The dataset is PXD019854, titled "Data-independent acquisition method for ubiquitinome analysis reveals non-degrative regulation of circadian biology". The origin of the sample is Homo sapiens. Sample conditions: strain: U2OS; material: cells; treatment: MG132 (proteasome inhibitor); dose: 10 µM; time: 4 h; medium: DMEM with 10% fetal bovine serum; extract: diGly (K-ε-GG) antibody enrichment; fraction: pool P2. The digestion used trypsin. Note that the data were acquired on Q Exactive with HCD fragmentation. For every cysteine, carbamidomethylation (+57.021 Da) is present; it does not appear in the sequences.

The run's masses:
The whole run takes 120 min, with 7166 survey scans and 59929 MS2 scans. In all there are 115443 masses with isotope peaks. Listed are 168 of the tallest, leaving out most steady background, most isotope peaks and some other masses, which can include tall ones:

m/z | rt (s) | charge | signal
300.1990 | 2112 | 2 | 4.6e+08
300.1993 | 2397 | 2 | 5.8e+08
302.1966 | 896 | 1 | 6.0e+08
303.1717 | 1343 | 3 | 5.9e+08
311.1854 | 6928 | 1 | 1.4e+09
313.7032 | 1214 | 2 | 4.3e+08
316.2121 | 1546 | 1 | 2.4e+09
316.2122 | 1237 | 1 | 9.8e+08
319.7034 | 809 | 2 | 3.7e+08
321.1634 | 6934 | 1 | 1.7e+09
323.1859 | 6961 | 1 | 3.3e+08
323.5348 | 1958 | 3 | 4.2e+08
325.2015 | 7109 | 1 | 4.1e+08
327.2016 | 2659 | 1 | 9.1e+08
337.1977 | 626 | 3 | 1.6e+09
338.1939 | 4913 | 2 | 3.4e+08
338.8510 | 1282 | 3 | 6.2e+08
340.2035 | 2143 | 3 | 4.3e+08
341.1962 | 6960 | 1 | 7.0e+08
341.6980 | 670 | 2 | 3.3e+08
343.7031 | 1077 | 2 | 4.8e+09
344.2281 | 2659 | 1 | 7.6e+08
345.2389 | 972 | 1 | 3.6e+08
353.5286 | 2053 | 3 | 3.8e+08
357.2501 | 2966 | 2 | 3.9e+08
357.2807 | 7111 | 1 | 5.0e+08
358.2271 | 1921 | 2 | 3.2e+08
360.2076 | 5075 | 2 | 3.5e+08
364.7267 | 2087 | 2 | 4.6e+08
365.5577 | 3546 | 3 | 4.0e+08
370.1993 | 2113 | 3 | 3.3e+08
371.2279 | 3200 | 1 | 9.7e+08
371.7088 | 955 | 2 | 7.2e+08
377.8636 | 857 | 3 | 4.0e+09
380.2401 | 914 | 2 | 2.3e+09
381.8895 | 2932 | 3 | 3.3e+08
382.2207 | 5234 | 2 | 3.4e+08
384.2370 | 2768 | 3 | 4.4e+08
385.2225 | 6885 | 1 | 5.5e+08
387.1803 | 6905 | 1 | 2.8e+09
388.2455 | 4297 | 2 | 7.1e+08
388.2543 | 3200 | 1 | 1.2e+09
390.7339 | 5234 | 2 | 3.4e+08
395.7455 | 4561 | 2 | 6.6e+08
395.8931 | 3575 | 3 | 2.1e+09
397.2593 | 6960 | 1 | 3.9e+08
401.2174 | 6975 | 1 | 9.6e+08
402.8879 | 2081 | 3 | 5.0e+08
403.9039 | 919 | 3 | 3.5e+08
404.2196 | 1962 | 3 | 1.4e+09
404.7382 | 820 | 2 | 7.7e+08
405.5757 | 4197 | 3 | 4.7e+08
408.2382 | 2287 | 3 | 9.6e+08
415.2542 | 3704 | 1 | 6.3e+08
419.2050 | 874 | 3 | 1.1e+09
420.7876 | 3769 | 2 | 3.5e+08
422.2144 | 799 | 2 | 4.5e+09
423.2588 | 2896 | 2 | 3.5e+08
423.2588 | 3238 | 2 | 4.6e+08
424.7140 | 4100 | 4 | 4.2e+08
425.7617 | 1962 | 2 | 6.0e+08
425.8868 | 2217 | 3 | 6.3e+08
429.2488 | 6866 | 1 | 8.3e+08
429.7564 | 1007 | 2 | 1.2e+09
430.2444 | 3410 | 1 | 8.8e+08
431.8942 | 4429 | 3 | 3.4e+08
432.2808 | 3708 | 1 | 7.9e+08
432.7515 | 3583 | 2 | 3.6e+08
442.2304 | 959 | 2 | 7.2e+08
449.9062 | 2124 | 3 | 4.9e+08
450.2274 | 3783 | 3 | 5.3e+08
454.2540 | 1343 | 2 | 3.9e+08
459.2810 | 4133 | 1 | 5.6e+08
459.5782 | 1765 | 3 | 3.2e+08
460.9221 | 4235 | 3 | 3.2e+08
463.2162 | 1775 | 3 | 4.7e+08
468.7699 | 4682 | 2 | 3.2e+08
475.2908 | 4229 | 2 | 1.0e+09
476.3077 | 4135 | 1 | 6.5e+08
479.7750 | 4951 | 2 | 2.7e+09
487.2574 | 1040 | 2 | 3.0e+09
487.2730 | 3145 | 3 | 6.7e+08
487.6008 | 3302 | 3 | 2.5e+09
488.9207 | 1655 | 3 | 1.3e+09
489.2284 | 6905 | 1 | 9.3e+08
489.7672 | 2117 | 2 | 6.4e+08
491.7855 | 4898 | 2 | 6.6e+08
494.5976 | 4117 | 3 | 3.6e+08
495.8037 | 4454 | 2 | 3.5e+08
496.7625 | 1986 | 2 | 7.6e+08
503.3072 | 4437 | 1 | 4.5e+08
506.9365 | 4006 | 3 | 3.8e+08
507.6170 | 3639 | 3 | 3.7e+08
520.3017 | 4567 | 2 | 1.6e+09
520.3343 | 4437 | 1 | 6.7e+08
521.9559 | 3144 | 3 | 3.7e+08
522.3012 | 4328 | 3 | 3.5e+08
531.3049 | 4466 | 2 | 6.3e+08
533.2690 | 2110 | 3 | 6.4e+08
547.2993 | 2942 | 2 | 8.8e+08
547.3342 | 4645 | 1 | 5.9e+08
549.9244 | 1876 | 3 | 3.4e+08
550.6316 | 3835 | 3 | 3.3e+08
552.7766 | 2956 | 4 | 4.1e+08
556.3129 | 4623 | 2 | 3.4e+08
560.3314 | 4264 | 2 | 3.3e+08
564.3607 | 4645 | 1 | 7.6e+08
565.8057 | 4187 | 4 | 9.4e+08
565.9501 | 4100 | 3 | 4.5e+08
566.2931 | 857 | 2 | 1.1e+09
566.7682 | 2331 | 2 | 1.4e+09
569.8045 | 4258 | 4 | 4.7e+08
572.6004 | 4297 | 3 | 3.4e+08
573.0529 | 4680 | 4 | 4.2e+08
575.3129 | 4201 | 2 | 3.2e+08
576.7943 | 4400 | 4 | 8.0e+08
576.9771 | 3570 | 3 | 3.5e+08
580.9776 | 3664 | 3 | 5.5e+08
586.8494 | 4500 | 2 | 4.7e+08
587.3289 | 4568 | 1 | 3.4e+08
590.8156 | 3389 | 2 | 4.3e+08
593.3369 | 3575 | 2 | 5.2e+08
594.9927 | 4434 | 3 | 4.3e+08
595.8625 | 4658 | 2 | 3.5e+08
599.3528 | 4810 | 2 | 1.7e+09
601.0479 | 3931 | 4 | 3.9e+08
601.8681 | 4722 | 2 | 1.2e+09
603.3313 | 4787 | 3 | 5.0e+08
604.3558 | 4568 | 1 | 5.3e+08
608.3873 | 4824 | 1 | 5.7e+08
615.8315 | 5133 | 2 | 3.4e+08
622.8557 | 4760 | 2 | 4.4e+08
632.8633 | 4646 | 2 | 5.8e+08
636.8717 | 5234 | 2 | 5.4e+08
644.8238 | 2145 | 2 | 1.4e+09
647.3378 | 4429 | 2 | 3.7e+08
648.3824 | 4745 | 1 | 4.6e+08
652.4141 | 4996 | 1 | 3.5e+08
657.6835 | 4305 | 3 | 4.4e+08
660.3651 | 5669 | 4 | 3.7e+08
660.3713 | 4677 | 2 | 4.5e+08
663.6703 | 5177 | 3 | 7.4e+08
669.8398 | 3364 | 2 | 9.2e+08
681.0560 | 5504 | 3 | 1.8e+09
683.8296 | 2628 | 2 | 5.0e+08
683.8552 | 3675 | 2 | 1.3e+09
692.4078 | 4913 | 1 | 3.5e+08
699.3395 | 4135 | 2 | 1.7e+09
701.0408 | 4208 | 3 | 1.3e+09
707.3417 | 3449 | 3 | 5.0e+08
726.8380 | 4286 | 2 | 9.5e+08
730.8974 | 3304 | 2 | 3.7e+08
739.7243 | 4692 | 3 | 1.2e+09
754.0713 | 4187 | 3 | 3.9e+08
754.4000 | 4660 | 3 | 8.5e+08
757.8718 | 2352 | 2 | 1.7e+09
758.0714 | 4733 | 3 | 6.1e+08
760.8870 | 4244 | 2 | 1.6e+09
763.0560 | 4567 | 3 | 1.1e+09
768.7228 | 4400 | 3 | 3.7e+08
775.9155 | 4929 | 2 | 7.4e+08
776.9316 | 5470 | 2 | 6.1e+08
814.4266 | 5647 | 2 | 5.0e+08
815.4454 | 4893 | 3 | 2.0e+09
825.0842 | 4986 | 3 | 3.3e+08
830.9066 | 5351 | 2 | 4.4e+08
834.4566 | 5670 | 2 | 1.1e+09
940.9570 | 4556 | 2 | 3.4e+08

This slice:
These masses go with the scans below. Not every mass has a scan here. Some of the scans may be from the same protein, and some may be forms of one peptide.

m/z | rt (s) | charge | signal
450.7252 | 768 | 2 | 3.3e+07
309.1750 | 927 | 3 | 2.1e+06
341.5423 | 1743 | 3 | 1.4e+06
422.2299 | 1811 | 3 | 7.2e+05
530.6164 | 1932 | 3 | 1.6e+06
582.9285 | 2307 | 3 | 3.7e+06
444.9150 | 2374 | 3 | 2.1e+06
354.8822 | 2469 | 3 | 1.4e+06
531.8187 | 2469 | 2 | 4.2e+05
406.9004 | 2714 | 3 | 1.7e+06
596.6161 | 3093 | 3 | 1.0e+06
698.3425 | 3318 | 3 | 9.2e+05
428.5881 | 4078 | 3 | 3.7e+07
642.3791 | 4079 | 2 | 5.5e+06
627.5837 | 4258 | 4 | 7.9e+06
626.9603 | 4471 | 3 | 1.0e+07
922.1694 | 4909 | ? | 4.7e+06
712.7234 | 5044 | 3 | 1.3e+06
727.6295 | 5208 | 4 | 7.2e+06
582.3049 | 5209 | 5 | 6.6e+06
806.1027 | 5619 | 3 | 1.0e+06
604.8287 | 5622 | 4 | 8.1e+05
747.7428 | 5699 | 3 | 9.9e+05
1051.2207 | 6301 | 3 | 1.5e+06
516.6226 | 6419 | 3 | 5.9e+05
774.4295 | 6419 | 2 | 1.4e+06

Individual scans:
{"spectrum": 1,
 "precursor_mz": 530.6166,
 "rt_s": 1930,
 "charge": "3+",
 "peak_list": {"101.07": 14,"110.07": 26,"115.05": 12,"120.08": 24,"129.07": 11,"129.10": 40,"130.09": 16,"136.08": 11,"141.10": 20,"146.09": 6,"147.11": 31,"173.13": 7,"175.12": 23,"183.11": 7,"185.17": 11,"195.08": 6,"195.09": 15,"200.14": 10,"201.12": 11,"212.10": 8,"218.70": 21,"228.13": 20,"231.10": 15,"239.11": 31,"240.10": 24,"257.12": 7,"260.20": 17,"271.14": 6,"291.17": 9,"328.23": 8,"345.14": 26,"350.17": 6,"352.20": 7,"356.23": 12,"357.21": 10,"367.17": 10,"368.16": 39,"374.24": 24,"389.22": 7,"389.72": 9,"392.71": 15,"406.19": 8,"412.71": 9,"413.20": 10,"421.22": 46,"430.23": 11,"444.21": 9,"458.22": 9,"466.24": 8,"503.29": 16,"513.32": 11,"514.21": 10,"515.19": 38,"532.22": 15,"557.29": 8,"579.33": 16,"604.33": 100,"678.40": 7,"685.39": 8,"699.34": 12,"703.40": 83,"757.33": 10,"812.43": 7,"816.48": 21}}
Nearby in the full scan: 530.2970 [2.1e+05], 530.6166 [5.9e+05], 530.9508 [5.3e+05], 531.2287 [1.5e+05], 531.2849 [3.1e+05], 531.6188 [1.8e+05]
Suggested sequence: QQQM[+15.9949]K[+114.0429]LVTENLK
Estimated confidence: 0.99
Next best: nothing close
Protein: Anoctamin-10 (ANO10, Q9NW15)
Annotated peaks: 604.33 -> y5; 703.40 -> y6; 129.10 -> y1-H2O; 368.16 -> b3-NH3; 515.19 -> b4-NH3; 239.11 -> b2-H2O; 147.11 -> y1; 345.14 -> internal TEN; 240.10 -> b2-NH3; 374.24 -> y3; 816.48 -> y7; 228.13 -> internal NL; 260.20 -> y2; 503.29 -> y4; 130.09 -> y1-NH3; 532.22 -> b4; 231.10 -> internal TE; 101.07 -> a1; 356.23 -> y3-H2O; 201.12 -> internal VT; 757.33 -> b5-NH3; 367.17 -> b3-H2O; 357.21 -> y3-NH3; 514.21 -> b4-H2O; 200.14 -> internal NL-CO; 458.22 -> internal TENL; 444.21 -> internal VTEN; 685.39 -> y6-H2O; 352.20 -> y6^2; 257.12 -> b2; 183.11 -> internal VT-H2O; 173.13 -> internal VT-CO

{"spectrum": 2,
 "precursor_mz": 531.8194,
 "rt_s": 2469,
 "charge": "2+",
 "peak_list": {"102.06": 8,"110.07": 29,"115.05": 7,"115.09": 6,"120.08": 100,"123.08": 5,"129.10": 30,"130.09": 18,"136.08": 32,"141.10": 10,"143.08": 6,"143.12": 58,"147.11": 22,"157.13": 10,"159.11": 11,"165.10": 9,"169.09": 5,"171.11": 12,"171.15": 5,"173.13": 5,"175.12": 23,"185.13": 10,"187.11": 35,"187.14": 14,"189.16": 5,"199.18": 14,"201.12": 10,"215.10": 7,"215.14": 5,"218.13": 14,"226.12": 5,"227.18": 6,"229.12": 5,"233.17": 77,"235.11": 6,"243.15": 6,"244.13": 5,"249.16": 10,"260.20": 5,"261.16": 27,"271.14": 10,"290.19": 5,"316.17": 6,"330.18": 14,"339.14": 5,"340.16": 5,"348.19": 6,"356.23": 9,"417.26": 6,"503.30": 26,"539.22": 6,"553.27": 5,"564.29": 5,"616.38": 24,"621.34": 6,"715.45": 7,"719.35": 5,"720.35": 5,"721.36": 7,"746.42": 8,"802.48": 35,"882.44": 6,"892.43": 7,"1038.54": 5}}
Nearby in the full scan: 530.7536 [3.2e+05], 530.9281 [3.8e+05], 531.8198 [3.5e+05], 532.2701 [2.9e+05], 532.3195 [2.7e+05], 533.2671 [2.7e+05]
Suggested sequence: LFSVIK[+114.0429]NK
Estimated confidence: 0.99
Next best: nothing close
Protein: Small subunit processome component 20 homolog (UTP20, O75691)
Annotated peaks: 120.08 -> F immonium; 233.17 -> a2; 802.48 -> b6; 187.11 -> internal SV; 129.10 -> y1-H2O; 261.16 -> b2; 503.30 -> y3; 616.38 -> y4; 147.11 -> y1; 130.09 -> y1-NH3; 330.18 -> b3-H2O; 159.11 -> internal SV-CO; 356.23 -> internal IK[+114.0429]; 715.45 -> y5; 348.19 -> b3; 235.11 -> internal FS; 243.15 -> y2-H2O; 244.13 -> y2-NH3

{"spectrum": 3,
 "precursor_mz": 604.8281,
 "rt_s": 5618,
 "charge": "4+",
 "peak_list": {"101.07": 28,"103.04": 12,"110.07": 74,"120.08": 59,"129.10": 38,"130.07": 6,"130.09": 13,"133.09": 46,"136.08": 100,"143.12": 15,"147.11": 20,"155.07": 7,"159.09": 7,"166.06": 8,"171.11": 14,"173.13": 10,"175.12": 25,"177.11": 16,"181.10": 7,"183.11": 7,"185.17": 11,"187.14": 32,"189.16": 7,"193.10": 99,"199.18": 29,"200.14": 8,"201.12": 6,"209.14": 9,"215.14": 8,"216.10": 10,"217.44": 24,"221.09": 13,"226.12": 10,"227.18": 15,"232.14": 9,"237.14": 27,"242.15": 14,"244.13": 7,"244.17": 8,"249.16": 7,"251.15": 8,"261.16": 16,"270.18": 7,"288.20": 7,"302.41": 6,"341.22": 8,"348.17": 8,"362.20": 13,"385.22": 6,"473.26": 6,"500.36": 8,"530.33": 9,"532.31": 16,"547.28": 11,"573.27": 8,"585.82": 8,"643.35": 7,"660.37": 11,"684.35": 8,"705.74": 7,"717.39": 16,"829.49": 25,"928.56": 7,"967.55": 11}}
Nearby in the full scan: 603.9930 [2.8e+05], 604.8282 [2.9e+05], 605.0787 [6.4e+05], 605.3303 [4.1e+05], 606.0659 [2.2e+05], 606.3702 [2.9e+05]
Suggested sequence: GYQVHVLTFTVHM[+15.9949]LLQGLTNK picked at isotope +1
Estimated confidence: 0.90
Next best: nothing close
Protein: Small subunit processome component 20 homolog (UTP20, O75691)
Annotated peaks: 136.08 -> Y immonium; 193.10 -> a2; 110.07 -> H immonium; 120.08 -> F immonium; 129.10 -> y1-H2O; 187.14 -> internal LT-CO; 199.18 -> internal LL-CO; 101.07 -> Q immonium; 237.14 -> internal VH; 147.11 -> y1; 261.16 -> y2; 532.31 -> y5; 143.12 -> internal GL-CO; 227.18 -> internal LL; 171.11 -> internal GL; 242.15 -> internal LQ; 130.09 -> y1-NH3; 221.09 -> b2; 362.20 -> y3; 660.37 -> y6; 216.10 -> internal TN; 173.13 -> internal TV-CO; 209.14 -> internal VH-CO; 215.14 -> internal LT; 684.35 -> b6; 585.82 -> y10^2; 183.11 -> internal TV-H2O; 643.35 -> y6-NH3; 244.13 -> y2-NH3; 201.12 -> internal TV

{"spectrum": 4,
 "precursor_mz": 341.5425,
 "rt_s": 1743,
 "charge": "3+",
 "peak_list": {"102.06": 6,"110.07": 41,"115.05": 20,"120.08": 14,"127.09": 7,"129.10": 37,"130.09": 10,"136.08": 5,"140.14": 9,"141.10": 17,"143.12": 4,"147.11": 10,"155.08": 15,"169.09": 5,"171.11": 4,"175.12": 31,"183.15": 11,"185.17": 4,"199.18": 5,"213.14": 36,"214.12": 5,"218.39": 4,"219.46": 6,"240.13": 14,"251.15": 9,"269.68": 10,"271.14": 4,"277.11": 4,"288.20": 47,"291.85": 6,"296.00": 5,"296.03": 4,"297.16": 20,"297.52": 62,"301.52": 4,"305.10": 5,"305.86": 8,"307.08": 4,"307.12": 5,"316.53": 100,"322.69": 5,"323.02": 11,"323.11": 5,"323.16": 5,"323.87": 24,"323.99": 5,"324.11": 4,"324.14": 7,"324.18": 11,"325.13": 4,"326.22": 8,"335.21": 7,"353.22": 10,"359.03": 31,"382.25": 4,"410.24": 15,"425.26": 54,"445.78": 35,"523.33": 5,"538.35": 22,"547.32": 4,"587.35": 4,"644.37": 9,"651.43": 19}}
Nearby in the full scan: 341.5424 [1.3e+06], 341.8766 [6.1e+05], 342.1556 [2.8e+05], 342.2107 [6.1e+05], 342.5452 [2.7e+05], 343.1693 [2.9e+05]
Suggested sequence: EK[+114.0429]LLHLR
Estimated confidence: 0.98
Next best: nothing close
Protein: Small subunit processome component 20 homolog (UTP20, O75691)
Annotated peaks: 425.26 -> y3; 288.20 -> y2; 110.07 -> H immonium; 213.14 -> y3^2; 175.12 -> y1; 538.35 -> y4; 651.43 -> y5; 269.68 -> y4^2; 326.22 -> y5^2; 102.06 -> a1

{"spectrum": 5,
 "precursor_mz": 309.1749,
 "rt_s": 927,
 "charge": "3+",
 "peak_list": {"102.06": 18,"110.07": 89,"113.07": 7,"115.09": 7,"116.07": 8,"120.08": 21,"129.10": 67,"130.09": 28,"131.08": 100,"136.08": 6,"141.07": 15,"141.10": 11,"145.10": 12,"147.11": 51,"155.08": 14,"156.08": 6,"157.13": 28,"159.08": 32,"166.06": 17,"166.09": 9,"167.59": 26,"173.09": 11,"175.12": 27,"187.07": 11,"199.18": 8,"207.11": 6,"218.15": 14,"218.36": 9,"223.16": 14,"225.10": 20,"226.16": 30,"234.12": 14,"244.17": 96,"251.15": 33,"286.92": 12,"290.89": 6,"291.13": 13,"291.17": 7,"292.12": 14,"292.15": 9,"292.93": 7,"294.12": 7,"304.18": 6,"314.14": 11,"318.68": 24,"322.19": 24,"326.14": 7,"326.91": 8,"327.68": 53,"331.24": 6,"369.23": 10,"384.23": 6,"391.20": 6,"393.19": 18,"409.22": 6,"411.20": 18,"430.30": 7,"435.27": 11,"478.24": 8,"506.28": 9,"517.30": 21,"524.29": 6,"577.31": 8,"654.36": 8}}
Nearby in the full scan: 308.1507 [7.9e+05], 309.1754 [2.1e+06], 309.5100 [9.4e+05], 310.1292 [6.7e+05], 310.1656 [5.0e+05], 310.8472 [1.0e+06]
Suggested sequence: SALHSSVPK
Estimated confidence: 0.99
Next best: nothing close
Protein: Nucleosome-remodeling factor subunit BPTF (BPTF, Q12830)
Annotated peaks: 131.08 -> a2; 244.17 -> y2; 110.07 -> H immonium; 129.10 -> y1-H2O; 327.68 -> y6^2; 147.11 -> y1; 251.15 -> internal LH; 159.08 -> b2; 226.16 -> y2-H2O; 130.09 -> y1-NH3; 318.68 -> y6-H2O^2; 322.19 -> internal ALH; 517.30 -> y5; 225.10 -> internal HS; 411.20 -> internal HSSV; 141.07 -> b2-H2O; 223.16 -> internal LH-CO; 478.24 -> b5-H2O; 654.36 -> y6; 409.22 -> b4; 384.23 -> y7^2

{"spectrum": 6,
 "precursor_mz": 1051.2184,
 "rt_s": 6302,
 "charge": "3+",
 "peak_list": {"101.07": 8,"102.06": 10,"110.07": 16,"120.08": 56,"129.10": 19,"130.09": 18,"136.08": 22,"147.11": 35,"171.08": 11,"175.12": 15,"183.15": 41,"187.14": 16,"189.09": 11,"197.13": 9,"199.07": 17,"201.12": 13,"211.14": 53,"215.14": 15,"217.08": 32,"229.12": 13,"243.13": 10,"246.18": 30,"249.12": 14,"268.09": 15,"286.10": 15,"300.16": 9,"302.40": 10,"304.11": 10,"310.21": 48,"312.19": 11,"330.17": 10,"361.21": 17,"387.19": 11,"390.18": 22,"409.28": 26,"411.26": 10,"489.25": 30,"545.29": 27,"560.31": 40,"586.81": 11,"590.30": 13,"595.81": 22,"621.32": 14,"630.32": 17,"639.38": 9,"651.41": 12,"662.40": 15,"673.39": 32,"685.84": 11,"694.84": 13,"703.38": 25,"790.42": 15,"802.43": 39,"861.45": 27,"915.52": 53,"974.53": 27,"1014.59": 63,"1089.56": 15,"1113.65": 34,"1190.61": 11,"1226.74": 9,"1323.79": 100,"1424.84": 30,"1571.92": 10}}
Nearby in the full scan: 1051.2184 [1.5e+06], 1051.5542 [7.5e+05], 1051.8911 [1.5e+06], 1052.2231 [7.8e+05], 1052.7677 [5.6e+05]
Suggested sequence: M[+15.9949]K[+114.0429]VTLSALDTSESSFTPLVVIELAQDVK
Estimated confidence: 0.99
Next best: nothing close
Protein: Anoctamin-10 (ANO10, Q9NW15)
Annotated peaks: 1323.79 -> y12; 1014.59 -> y9; 120.08 -> F immonium; 915.52 -> y8; 211.14 -> internal PL; 310.21 -> internal PLV; 183.15 -> internal PL-CO; 560.31 -> y5; 802.43 -> y7; 147.11 -> y1; 1113.65 -> y10; 217.08 -> internal DT; 673.39 -> y6; 246.18 -> y2; 1424.84 -> y13; 489.25 -> b3; 861.45 -> b7; 974.53 -> b8; 545.29 -> b9^2; 409.28 -> internal PLVV; 703.38 -> b5; 595.81 -> b10^2; 390.18 -> b2; 129.10 -> y1-H2O; 130.09 -> y1-NH3; 199.07 -> internal DT-H2O; 361.21 -> y3; 630.32 -> b11-H2O^2; 187.14 -> internal TL-CO; 215.14 -> internal TL; 662.40 -> y12^2; 1089.56 -> b9; 790.42 -> b6; 286.10 -> internal DTS-H2O; 249.12 -> internal FT; 590.30 -> b4; 229.12 -> internal LD; 201.12 -> internal VT; 694.84 -> b12-H2O^2; 651.41 -> internal PLVVIE; 586.81 -> b10-H2O^2; 387.19 -> internal SALD; 189.09 -> internal TS; 312.19 -> internal TPL; 1190.61 -> b10; 171.08 -> internal TS-H2O; 411.26 -> internal TPLV; 102.06 -> E immonium; 330.17 -> internal LDT; 1571.92 -> y14; 304.11 -> internal DTS; 243.13 -> internal IE; 1226.74 -> y11; 197.13 -> internal TL-H2O; 639.38 -> b5-CH4SO; 300.16 -> internal ALD; 101.07 -> Q immonium

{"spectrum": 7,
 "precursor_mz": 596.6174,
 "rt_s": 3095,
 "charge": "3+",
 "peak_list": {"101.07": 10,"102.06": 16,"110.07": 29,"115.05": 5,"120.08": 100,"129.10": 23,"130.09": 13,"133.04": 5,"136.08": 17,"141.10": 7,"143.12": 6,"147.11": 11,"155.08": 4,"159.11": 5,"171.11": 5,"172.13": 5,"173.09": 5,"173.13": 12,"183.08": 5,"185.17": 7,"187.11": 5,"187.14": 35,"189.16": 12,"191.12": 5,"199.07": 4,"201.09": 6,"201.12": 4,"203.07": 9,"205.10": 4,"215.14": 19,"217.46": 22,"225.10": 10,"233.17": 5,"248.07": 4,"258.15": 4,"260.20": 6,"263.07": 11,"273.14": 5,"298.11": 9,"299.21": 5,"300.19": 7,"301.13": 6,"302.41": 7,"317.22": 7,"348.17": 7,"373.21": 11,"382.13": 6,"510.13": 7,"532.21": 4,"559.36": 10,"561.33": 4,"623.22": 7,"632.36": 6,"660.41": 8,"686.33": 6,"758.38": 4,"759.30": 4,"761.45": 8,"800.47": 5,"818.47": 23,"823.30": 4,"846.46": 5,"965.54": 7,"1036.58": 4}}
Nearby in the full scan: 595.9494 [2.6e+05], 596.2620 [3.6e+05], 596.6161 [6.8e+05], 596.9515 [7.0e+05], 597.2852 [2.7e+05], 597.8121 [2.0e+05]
Suggested sequence: M[+15.9949]DSCIEAFGTTKQKR
Estimated confidence: 0.99
Next best: nothing close
Protein: DNA-directed RNA polymerase I subunit RPA49 (POLR1E, Q9GZS1)
Annotated peaks: 120.08 -> F immonium; 818.47 -> y7; 102.06 -> E immonium; 263.07 -> b2; 559.36 -> y4; 660.41 -> y5; 761.45 -> y6; 965.54 -> y8; 623.22 -> b5; 510.13 -> b4; 133.04 -> C(cam) immonium; 800.47 -> y7-H2O; 1036.58 -> y9; 823.30 -> b7

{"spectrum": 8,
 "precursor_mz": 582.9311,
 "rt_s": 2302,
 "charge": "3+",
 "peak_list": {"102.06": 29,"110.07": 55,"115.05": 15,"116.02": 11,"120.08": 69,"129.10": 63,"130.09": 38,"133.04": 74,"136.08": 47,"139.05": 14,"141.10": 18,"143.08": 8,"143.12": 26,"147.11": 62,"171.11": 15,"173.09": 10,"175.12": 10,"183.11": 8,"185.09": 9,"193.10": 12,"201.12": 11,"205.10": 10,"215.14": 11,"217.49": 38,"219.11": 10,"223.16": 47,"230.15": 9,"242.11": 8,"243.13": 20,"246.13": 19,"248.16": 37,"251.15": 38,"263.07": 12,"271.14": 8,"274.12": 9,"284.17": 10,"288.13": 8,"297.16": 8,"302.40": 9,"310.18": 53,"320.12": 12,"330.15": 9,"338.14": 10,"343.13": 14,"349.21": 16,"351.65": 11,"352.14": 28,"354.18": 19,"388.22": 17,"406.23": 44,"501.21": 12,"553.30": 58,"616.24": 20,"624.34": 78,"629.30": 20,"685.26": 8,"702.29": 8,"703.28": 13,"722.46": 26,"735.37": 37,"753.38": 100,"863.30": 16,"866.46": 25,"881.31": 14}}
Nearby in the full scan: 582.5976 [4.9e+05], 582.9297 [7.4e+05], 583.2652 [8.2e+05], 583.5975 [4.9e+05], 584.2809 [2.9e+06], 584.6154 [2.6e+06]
Suggested sequence: EK[+114.0429]M[+15.9949]DSCIEAFGTTK
Estimated confidence: 0.99
Next best: nothing close
Protein: DNA-directed RNA polymerase I subunit RPA49 (POLR1E, Q9GZS1)
Annotated peaks: 753.38 -> y7; 624.34 -> y6; 133.04 -> C(cam) immonium; 120.08 -> F immonium; 129.10 -> y1-H2O; 147.11 -> y1; 553.30 -> y5; 406.23 -> y4; 130.09 -> y1-NH3; 735.37 -> y7-H2O; 248.16 -> y2; 102.06 -> a1; 352.14 -> b5-H2O^2; 866.46 -> y8; 616.24 -> b4-H2O; 243.13 -> internal IE; 354.18 -> b2-H2O; 246.13 -> internal CI-CO; 388.22 -> y4-H2O; 349.21 -> y3; 863.30 -> b6-H2O; 881.31 -> b6; 703.28 -> b5-H2O; 263.07 -> internal M[+15.9949]D; 501.21 -> b3-H2O; 215.14 -> internal IE-CO; 219.11 -> internal AF; 205.10 -> internal FG; 274.12 -> internal CI; 230.15 -> y2-H2O

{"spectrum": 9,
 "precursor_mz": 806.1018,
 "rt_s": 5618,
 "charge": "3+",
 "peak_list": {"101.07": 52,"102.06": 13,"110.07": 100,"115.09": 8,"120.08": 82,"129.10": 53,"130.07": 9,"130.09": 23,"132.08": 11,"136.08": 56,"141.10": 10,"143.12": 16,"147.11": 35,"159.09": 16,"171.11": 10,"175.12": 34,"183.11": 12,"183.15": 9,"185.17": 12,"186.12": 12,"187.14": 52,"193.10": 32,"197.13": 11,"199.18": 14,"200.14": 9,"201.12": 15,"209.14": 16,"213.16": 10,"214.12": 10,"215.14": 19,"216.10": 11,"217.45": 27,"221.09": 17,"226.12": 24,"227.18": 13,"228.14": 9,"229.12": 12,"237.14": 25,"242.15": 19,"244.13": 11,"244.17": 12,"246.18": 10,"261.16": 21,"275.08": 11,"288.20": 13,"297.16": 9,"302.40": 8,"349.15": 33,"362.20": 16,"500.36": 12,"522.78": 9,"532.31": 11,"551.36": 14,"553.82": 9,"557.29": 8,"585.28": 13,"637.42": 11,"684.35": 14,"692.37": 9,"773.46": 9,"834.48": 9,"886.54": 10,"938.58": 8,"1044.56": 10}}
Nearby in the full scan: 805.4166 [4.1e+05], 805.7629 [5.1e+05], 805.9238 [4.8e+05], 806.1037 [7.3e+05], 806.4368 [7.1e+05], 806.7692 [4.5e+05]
Suggested sequence: GYQVHVLTFTVHM[+15.9949]LLQGLTNK picked at isotope +1
Estimated confidence: 0.98
Next best: nothing close
Protein: Small subunit processome component 20 homolog (UTP20, O75691)
Annotated peaks: 110.07 -> H immonium; 120.08 -> F immonium; 136.08 -> Y immonium; 129.10 -> y1-H2O; 101.07 -> Q immonium; 147.11 -> y1; 349.15 -> b3; 193.10 -> a2; 130.09 -> y1-NH3; 261.16 -> y2; 221.09 -> b2; 362.20 -> y3; 684.35 -> b6; 585.28 -> b5; 532.31 -> y5; 244.13 -> y2-NH3; 886.54 -> y8; 773.46 -> y7; 557.29 -> a5

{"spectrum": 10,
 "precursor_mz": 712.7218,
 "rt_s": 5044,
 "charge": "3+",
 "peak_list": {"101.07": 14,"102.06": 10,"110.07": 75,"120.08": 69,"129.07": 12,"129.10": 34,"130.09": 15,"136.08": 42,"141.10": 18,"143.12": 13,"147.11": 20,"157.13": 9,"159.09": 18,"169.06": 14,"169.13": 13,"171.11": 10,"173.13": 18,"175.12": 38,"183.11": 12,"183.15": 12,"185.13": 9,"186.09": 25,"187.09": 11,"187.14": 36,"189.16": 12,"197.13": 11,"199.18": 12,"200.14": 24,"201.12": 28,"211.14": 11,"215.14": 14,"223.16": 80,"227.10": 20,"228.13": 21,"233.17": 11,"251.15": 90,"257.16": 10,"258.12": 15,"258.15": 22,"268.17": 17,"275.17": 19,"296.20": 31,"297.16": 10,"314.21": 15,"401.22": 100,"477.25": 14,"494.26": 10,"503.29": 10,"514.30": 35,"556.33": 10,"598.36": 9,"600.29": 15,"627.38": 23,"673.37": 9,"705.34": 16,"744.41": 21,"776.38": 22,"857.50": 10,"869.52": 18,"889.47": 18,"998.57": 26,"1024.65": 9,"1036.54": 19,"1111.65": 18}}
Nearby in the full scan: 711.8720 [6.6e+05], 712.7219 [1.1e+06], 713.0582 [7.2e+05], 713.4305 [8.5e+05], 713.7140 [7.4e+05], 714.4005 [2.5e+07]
Suggested sequence: HLPEPVAIK[+114.0429]FLASDLDQK picked at isotope +1
Estimated confidence: 0.99
Next best: nothing close
Protein: Small subunit processome component 20 homolog (UTP20, O75691)
Annotated peaks: 251.15 -> b2; 223.16 -> a2; 110.07 -> H immonium; 120.08 -> F immonium; 129.10 -> y1-H2O; 258.15 -> y2-NH3; 776.38 -> y7; 744.41 -> b7; 147.11 -> y1; 1036.54 -> y9; 275.17 -> y2; 889.47 -> y8; 268.17 -> internal PVA; 705.34 -> y6; 130.09 -> y1-NH3; 600.29 -> y5-H2O; 477.25 -> b4; 101.07 -> Q immonium; 102.06 -> E immonium; 257.16 -> y2-H2O; 857.50 -> b8; 494.26 -> internal PEPVA; 673.37 -> b6

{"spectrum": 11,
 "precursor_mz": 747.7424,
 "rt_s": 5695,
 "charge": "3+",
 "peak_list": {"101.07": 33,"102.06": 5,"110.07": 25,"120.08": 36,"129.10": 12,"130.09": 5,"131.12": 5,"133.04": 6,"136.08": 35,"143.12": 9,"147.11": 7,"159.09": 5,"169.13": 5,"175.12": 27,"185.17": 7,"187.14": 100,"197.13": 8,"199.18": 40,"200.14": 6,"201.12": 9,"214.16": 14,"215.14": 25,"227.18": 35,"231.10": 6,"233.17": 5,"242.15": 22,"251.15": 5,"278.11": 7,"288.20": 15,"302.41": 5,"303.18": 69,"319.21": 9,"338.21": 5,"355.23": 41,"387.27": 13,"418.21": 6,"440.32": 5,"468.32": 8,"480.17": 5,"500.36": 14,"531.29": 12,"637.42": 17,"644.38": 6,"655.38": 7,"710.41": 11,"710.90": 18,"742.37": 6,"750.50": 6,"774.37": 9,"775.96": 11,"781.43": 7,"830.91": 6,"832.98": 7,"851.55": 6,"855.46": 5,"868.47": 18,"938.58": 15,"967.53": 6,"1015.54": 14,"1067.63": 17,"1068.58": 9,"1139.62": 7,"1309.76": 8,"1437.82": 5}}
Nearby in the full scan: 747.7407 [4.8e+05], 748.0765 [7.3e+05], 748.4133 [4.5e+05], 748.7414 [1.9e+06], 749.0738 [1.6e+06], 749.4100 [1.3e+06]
Suggested sequence: ILQILLCM[+15.9949]TATVSHILDQR
Estimated confidence: 0.99
Next best: nothing close
Protein: Small subunit processome component 20 homolog (UTP20, O75691)
Annotated peaks: 303.18 -> y2; 355.23 -> b3; 199.18 -> a2; 227.18 -> b2; 101.07 -> Q immonium; 175.12 -> y1; 110.07 -> H immonium; 868.47 -> y7; 531.29 -> y4; 1068.58 -> y9; 774.37 -> y13^2; 468.32 -> b4; 1309.76 -> b12-CH4SO; 781.43 -> y6; 1139.62 -> y10; 133.04 -> C(cam) immonium; 742.37 -> y13-CH4SO^2; 830.91 -> y14^2; 644.38 -> y5; 418.21 -> y3; 967.53 -> y8; 338.21 -> b3-NH3; 440.32 -> a4

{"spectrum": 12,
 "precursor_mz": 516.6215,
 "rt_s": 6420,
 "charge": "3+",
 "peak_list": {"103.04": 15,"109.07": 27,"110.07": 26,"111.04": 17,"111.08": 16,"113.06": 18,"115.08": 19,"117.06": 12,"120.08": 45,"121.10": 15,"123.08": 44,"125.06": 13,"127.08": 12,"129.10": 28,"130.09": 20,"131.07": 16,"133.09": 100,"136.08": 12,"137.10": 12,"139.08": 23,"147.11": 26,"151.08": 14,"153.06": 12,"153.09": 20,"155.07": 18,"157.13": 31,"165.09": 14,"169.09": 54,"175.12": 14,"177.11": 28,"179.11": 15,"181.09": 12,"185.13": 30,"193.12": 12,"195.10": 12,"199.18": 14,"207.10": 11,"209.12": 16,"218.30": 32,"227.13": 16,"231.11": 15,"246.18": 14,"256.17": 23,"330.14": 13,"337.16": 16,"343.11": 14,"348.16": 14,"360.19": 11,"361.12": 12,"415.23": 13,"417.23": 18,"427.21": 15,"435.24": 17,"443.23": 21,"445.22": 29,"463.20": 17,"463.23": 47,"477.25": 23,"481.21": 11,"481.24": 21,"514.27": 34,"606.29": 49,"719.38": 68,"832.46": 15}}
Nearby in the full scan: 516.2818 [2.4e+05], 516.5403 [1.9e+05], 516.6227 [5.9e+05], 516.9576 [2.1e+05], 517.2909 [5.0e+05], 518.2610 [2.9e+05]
Suggested sequence: EFALALAILECAVK
Estimated confidence: 0.99
Next best: nothing close
Protein: Nucleosome-remodeling factor subunit BPTF (BPTF, Q12830)
Annotated peaks: 719.38 -> y6; 606.29 -> y5; 120.08 -> F immonium; 514.27 -> b5-H2O; 129.10 -> y1-H2O; 147.11 -> y1; 477.25 -> y4; 256.17 -> internal ALA; 443.23 -> b4-H2O; 130.09 -> y1-NH3; 832.46 -> y7; 343.11 -> internal ECA-H2O; 246.18 -> y2; 348.16 -> b3; 330.14 -> b3-H2O; 361.12 -> internal ECA; 360.19 -> y6^2

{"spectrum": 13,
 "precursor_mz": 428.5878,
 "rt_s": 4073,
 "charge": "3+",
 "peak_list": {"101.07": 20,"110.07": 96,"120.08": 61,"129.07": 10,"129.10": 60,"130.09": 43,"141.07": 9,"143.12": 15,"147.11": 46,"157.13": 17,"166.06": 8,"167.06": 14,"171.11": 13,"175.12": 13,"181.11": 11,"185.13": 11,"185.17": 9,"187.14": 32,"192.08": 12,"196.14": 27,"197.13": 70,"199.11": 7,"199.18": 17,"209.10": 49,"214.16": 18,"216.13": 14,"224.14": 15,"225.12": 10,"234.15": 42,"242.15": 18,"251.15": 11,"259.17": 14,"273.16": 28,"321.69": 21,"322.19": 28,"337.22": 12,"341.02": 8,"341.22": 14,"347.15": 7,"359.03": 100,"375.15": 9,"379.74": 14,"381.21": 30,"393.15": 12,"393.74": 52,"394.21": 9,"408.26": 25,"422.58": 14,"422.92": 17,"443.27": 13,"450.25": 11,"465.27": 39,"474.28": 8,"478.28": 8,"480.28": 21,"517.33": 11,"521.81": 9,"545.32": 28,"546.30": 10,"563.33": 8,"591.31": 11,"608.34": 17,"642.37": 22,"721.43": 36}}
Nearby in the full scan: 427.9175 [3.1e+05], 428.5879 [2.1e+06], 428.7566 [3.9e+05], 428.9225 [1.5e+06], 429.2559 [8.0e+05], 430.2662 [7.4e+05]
Suggested sequence: QLIAHLQVFSK
Estimated confidence: 0.99
Next best: nothing close
Protein: Small subunit processome component 20 homolog (UTP20, O75691)
Annotated peaks: 110.07 -> H immonium; 120.08 -> F immonium; 129.10 -> y1-H2O; 393.74 -> b7-H2O^2; 209.10 -> internal AH; 147.11 -> y1; 130.09 -> y1-NH3; 234.15 -> y2; 465.27 -> y8^2; 721.43 -> y6; 381.21 -> y3; 322.19 -> internal IAH; 545.32 -> b5-H2O; 273.16 -> b5-H2O^2; 408.26 -> b4-H2O; 642.37 -> p^2; 480.28 -> y4; 101.07 -> a1; 242.15 -> b2; 214.16 -> a2; 608.34 -> y5; 422.92 -> p-H2O^3 isotope; 157.13 -> internal IA-CO; 224.14 -> b2-H2O; 216.13 -> y2-H2O; 422.58 -> p-H2O^3; 341.22 -> internal LQV; 443.27 -> b8-H2O^2; 337.22 -> b3-H2O; 251.15 -> internal HL; 185.13 -> internal IA; 450.25 -> internal AHLQ; 181.11 -> internal AH-CO; 591.31 -> y5-NH3; 225.12 -> b2-NH3; 546.30 -> b5-NH3; 521.81 -> y9^2; 563.33 -> b5; 478.28 -> internal HLQV

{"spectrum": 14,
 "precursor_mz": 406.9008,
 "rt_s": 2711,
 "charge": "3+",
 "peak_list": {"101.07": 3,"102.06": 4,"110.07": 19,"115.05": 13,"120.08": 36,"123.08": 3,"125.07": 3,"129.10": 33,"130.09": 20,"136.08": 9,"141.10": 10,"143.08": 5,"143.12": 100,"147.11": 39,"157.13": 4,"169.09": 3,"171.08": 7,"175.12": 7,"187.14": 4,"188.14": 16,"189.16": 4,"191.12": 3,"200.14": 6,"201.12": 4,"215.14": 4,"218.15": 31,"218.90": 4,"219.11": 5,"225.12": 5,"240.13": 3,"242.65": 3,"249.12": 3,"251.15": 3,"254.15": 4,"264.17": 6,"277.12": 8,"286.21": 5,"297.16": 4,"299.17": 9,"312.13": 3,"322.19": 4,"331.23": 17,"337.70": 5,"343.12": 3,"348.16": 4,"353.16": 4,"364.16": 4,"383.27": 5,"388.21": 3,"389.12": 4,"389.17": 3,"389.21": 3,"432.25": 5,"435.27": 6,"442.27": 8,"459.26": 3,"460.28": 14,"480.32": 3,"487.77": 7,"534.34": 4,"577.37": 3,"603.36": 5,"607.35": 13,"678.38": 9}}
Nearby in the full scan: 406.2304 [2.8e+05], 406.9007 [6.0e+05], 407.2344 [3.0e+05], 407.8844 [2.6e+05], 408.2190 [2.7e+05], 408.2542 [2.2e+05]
Suggested sequence: unidentified

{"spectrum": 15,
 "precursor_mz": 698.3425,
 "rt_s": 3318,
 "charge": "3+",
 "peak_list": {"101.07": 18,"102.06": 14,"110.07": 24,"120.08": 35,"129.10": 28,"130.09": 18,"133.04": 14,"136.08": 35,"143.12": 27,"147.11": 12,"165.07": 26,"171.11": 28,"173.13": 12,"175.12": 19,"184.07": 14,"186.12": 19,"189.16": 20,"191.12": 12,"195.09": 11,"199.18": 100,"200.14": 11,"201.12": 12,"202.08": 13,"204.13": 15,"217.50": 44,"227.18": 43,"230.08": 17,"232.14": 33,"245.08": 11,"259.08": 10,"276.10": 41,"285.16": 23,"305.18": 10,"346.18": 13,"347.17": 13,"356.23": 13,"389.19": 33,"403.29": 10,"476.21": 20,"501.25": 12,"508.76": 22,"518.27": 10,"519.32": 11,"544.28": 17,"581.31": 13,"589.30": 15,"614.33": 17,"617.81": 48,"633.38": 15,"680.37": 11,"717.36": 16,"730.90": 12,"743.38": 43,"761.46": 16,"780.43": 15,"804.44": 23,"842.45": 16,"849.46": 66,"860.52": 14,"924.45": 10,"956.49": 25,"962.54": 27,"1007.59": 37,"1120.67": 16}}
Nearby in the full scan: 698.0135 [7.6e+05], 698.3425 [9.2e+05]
Suggested sequence: unassigned

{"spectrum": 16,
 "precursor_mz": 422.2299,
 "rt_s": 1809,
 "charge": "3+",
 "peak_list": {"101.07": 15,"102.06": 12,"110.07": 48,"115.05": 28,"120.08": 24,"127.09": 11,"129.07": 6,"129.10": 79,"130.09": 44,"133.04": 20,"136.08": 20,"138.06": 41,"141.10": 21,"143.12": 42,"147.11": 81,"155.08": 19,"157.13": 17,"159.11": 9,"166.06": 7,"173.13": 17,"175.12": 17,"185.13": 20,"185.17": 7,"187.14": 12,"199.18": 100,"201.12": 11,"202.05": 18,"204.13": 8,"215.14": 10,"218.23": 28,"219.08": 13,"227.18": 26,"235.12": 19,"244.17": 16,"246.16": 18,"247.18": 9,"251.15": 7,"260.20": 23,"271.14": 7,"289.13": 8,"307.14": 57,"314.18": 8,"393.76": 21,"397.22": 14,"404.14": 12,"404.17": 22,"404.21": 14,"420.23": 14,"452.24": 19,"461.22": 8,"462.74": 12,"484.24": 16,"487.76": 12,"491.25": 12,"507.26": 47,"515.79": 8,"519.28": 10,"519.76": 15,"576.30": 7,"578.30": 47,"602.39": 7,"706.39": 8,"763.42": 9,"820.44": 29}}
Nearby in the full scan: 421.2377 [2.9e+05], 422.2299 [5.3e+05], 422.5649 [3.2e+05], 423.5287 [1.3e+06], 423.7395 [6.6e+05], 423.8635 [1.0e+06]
Suggested sequence: ILAM[+15.9949]K[+114.0429]ASLCK
Estimated confidence: 0.99
Next best: nothing close
Protein: Mediator of RNA polymerase II transcription subunit 16 (MED16, Q9Y2X0)
Annotated peaks: 199.18 -> a2; 147.11 -> y1; 129.10 -> y1-H2O; 307.14 -> y2; 507.26 -> y4; 578.30 -> y5; 130.09 -> y1-NH3; 820.44 -> y6; 227.18 -> b2; 133.04 -> C(cam) immonium; 452.24 -> y7-CH4SO^2; 484.24 -> y7^2; 519.76 -> y8^2; 420.23 -> y3; 487.76 -> y8-CH4SO^2; 289.13 -> y2-H2O; 461.22 -> internal AM[+15.9949]K[+114.0429]; 576.30 -> y9^2

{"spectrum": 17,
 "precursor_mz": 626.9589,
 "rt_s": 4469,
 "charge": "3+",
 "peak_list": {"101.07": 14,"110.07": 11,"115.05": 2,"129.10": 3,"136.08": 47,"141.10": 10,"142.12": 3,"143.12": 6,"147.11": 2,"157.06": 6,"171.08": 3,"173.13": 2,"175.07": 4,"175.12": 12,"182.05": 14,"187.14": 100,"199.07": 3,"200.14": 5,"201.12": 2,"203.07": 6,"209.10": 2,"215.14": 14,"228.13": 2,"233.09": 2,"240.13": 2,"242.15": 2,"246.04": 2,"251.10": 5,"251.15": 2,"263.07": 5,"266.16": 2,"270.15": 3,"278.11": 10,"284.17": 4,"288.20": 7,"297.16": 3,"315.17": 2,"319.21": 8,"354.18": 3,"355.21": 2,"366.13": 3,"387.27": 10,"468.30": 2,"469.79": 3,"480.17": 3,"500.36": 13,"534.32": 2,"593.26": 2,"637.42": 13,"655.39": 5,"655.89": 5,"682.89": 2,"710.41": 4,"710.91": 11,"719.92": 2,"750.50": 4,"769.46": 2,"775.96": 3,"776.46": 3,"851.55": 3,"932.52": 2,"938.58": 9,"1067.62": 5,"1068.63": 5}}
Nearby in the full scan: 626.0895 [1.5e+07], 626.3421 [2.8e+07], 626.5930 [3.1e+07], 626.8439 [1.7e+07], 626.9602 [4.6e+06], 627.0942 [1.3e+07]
Suggested sequence: DM[+15.9949]SSIYSM[+15.9949]YSTLLAHK
Estimated confidence: 0.90
Next best: nothing close
Protein: Small subunit processome component 20 homolog (UTP20, O75691)
Annotated peaks: 136.08 -> Y immonium; 110.07 -> H immonium; 263.07 -> b2; 284.17 -> y2; 199.07 -> b2-CH4SO; 129.10 -> y1-H2O; 769.46 -> y7; 355.21 -> y3; 266.16 -> y2-H2O; 147.11 -> y1; 932.52 -> y8; 468.30 -> y4

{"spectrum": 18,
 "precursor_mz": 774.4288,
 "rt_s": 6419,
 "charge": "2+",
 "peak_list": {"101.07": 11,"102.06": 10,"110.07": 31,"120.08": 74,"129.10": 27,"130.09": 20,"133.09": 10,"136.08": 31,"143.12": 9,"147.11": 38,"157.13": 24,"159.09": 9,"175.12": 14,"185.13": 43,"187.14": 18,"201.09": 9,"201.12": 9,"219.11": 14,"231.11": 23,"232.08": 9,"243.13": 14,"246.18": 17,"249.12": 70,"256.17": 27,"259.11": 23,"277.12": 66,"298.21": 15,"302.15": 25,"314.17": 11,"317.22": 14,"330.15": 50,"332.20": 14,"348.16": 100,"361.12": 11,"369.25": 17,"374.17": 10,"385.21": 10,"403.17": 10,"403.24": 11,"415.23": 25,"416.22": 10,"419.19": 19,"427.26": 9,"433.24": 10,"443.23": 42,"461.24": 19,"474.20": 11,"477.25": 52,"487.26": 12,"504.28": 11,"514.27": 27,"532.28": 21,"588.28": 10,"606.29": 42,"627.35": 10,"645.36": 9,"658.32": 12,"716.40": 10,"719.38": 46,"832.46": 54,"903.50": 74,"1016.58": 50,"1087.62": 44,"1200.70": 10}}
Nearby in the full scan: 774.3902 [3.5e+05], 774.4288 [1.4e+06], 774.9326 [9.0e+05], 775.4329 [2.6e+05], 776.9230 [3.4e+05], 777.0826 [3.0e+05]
The same neutral mass as scan 12, in a different charge state and at about the same time. Shared peaks include scan 12's b3, y1, y2, y4, y5, y6 and y7.
Suggested sequence: EFALALAILECAVK
Estimated confidence: 0.99
Next best: nothing close
Protein: Nucleosome-remodeling factor subunit BPTF (BPTF, Q12830)
Annotated peaks: 348.16 -> b3; 120.08 -> F immonium; 903.50 -> y8; 249.12 -> a2; 277.12 -> b2; 832.46 -> y7; 477.25 -> y4; 330.15 -> b3-H2O; 1016.58 -> y9; 719.38 -> y6; 1087.62 -> y10; 185.13 -> internal AL; 606.29 -> y5; 443.23 -> b4-H2O; 147.11 -> y1; 256.17 -> internal ALA; 129.10 -> y1-H2O; 514.27 -> b5-H2O; 157.13 -> internal AL-CO; 259.11 -> b2-H2O; 532.28 -> b5; 130.09 -> y1-NH3; 461.24 -> b4; 369.25 -> internal ALAL; 246.18 -> y2; 298.21 -> internal LAL; 332.20 -> internal FAL; 243.13 -> internal LE; 219.11 -> internal FA; 317.22 -> y3; 504.28 -> a5; 474.20 -> internal LECA; 361.12 -> internal ECA; 403.24 -> internal FALA; 1200.70 -> y11; 403.17 -> internal LEC; 716.40 -> b7; 627.35 -> b6-H2O; 102.06 -> a1; 588.28 -> y5-H2O; 433.24 -> a4; 427.26 -> internal AILE; 232.08 -> internal CA; 645.36 -> b6

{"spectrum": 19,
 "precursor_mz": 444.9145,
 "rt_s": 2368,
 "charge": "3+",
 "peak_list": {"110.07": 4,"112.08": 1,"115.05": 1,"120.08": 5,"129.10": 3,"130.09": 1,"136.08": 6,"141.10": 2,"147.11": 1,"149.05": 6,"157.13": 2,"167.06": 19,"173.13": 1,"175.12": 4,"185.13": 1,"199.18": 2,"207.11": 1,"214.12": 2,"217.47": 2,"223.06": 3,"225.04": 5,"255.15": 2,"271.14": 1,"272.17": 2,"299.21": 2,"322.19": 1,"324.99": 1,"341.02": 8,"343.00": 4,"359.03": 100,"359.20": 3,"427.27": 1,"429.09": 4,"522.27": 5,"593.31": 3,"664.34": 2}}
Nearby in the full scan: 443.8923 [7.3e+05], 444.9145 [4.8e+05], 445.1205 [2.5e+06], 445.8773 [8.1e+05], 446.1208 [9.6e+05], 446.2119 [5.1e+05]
Suggested sequence: IAK[+114.0429]LEAAYSPR
Estimated confidence: 0.90
Next best: nothing close
Protein: Small subunit processome component 20 homolog (UTP20, O75691)
Annotated peaks: 136.08 -> Y immonium; 522.27 -> y4; 175.12 -> y1; 359.20 -> y3; 593.31 -> y5; 255.15 -> y2-NH3; 272.17 -> y2; 664.34 -> y6; 157.13 -> a2; 427.27 -> b3; 185.13 -> b2

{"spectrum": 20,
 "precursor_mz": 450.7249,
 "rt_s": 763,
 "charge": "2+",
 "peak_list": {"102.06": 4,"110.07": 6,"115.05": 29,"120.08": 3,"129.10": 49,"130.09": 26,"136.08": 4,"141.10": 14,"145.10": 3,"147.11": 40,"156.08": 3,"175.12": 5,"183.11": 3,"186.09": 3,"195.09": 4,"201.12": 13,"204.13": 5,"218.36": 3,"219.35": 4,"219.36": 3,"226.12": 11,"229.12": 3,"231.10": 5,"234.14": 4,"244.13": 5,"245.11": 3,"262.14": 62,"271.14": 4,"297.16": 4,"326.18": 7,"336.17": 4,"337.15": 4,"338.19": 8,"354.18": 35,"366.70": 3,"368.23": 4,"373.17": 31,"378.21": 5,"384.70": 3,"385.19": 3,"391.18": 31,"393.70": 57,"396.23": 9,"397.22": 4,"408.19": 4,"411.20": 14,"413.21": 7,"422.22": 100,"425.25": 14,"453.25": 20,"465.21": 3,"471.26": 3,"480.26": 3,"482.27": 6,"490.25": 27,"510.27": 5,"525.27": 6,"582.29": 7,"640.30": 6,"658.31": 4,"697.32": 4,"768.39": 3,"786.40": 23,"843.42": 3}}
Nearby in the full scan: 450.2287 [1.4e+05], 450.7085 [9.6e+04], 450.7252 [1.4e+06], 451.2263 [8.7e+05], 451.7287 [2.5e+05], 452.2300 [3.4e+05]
Suggested sequence: [-17.0265]-QGK[+114.0429]VEDK
Estimated confidence: 0.90
Next best: nothing close
Protein: Toll-interacting protein (TOLLIP, Q9H0E2)
Annotated peaks: 262.14 -> y2; 129.10 -> y1-H2O; 147.11 -> y1; 373.17 -> y3-H2O; 391.18 -> y3; 490.25 -> y4; 130.09 -> y1-NH3; 453.25 -> internal K[+114.0429]VE-H2O; 411.20 -> b3; 482.27 -> a4; 244.13 -> y2-H2O; 510.27 -> b4; 102.06 -> E immonium; 245.11 -> y2-NH3; 471.26 -> internal K[+114.0429]VE; 366.70 -> y5^2

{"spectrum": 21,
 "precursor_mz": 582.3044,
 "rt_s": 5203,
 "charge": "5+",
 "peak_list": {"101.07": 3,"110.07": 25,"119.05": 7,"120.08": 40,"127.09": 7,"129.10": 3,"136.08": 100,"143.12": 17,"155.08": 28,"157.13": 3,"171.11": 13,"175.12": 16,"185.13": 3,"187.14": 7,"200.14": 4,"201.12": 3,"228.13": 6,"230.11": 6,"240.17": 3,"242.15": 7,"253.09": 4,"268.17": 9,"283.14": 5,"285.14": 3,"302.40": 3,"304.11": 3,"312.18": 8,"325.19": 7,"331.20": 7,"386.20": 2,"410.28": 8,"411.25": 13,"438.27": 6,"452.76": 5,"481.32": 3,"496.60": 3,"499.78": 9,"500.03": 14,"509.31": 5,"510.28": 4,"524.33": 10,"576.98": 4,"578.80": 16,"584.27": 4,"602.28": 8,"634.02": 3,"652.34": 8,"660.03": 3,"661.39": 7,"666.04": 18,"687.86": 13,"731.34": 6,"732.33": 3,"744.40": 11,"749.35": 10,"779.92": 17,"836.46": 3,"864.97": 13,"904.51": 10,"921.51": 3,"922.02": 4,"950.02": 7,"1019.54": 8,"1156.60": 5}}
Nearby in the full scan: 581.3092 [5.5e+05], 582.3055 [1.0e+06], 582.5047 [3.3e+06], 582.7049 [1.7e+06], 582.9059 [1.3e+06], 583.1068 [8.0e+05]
Suggested sequence: VASDTQFYPGLGLALAFHDGSVHIVHR
Estimated confidence: 0.99
Next best: nothing close
Protein: Mediator of RNA polymerase II transcription subunit 16 (MED16, Q9Y2X0)
Annotated peaks: 136.08 -> Y immonium; 120.08 -> F immonium; 155.08 -> internal PG; 110.07 -> H immonium; 666.04 -> y19^3; 143.12 -> a2; 779.92 -> y14^2; 578.80 -> y10^2; 175.12 -> y1; 864.97 -> y16^2; 171.11 -> b2; 687.86 -> y12^2; 411.25 -> y3; 744.40 -> y13^2; 749.35 -> b7; 904.51 -> y8; 524.33 -> y4; 268.17 -> internal PGL; 652.34 -> y11^2; 602.28 -> b6; 312.18 -> y2; 1019.54 -> y9; 950.02 -> y18^2; 661.39 -> y5; 242.15 -> internal GLA; 331.20 -> y5^2; 325.19 -> internal PGLG; 127.09 -> internal PG-CO; 438.27 -> internal PGLGL; 228.13 -> internal GLG; 230.11 -> internal TQ; 731.34 -> b7-H2O; 1156.60 -> y10; 452.76 -> y8^2; 509.31 -> internal PGLGLA; 922.02 -> y17^2 isotope; 253.09 -> internal HD; 510.28 -> y9^2; 576.98 -> y16^3; 584.27 -> b6-H2O; 836.46 -> y15^2; 101.07 -> Q immonium; 285.14 -> internal FH; 921.51 -> y17^2; 157.13 -> internal LA-CO; 304.11 -> internal SDT; 185.13 -> internal LA; 496.60 -> y13^3; 386.20 -> y10^3

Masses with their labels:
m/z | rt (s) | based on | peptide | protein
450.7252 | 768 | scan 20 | [-17.0265]-QGK[+114.0429]VEDK | TOLLIP
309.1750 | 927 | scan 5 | SALHSSVPK | BPTF
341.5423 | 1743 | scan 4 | EK[+114.0429]LLHLR | UTP20
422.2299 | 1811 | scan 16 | ILAM[+15.9949]K[+114.0429]ASLCK | MED16
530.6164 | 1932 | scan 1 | QQQM[+15.9949]K[+114.0429]LVTENLK | ANO10
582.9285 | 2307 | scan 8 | EK[+114.0429]M[+15.9949]DSCIEAFGTTK | POLR1E
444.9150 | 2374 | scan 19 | IAK[+114.0429]LEAAYSPR | UTP20
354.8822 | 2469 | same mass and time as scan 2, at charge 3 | LFSVIK[+114.0429]NK | UTP20
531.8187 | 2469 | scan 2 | LFSVIK[+114.0429]NK | UTP20
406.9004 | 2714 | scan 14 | no label | -
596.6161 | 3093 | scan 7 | M[+15.9949]DSCIEAFGTTKQKR | POLR1E
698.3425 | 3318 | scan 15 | no label | -
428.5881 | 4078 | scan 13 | QLIAHLQVFSK | UTP20
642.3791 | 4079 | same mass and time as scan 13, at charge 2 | QLIAHLQVFSK | UTP20
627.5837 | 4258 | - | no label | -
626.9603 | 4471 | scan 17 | DM[+15.9949]SSIYSM[+15.9949]YSTLLAHK | UTP20
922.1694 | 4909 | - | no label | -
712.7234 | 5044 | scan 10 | HLPEPVAIK[+114.0429]FLASDLDQK picked at isotope +1 | UTP20
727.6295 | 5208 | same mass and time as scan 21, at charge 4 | VASDTQFYPGLGLALAFHDGSVHIVHR | MED16
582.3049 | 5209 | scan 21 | VASDTQFYPGLGLALAFHDGSVHIVHR | MED16
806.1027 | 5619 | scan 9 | GYQVHVLTFTVHM[+15.9949]LLQGLTNK picked at isotope +1 | UTP20
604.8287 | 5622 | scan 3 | GYQVHVLTFTVHM[+15.9949]LLQGLTNK picked at isotope +1 | UTP20
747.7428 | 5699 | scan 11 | ILQILLCM[+15.9949]TATVSHILDQR | UTP20
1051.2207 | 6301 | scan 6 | M[+15.9949]K[+114.0429]VTLSALDTSESSFTPLVVIELAQDVK | ANO10
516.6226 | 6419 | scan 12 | EFALALAILECAVK | BPTF
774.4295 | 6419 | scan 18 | EFALALAILECAVK | BPTF

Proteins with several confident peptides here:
- Scans 1 and 6: 2 peptides of Anoctamin-10 (ANO10, Q9NW15). These scans cover residues 1-28 and 637-648 of its 660 residues.
- Scans 2, 3, 4, 9, 10, 11, 13, 17 and 19: 8 peptides of Small subunit processome component 20 homolog (UTP20, O75691). These scans cover residues 166-181, 694-700, 914-924, 1119-1137, 1397-1404, 1895-1915, 2511-2528 and 2629-2639 of its 2785 residues.
- Scans 5, 12 and 18: 2 peptides of Nucleosome-remodeling factor subunit BPTF (BPTF, Q12830). These scans cover residues 945-958 and 1377-1385 of its 3046 residues.
- Scans 7 and 8: 2 peptides of DNA-directed RNA polymerase I subunit RPA49 (POLR1E, Q9GZS1). These scans cover residues 133-149 of its 419 residues.
- Scans 16 and 21: 2 peptides of Mediator of RNA polymerase II transcription subunit 16 (MED16, Q9Y2X0). These scans cover residues 370-396 and 526-535 of its 877 residues.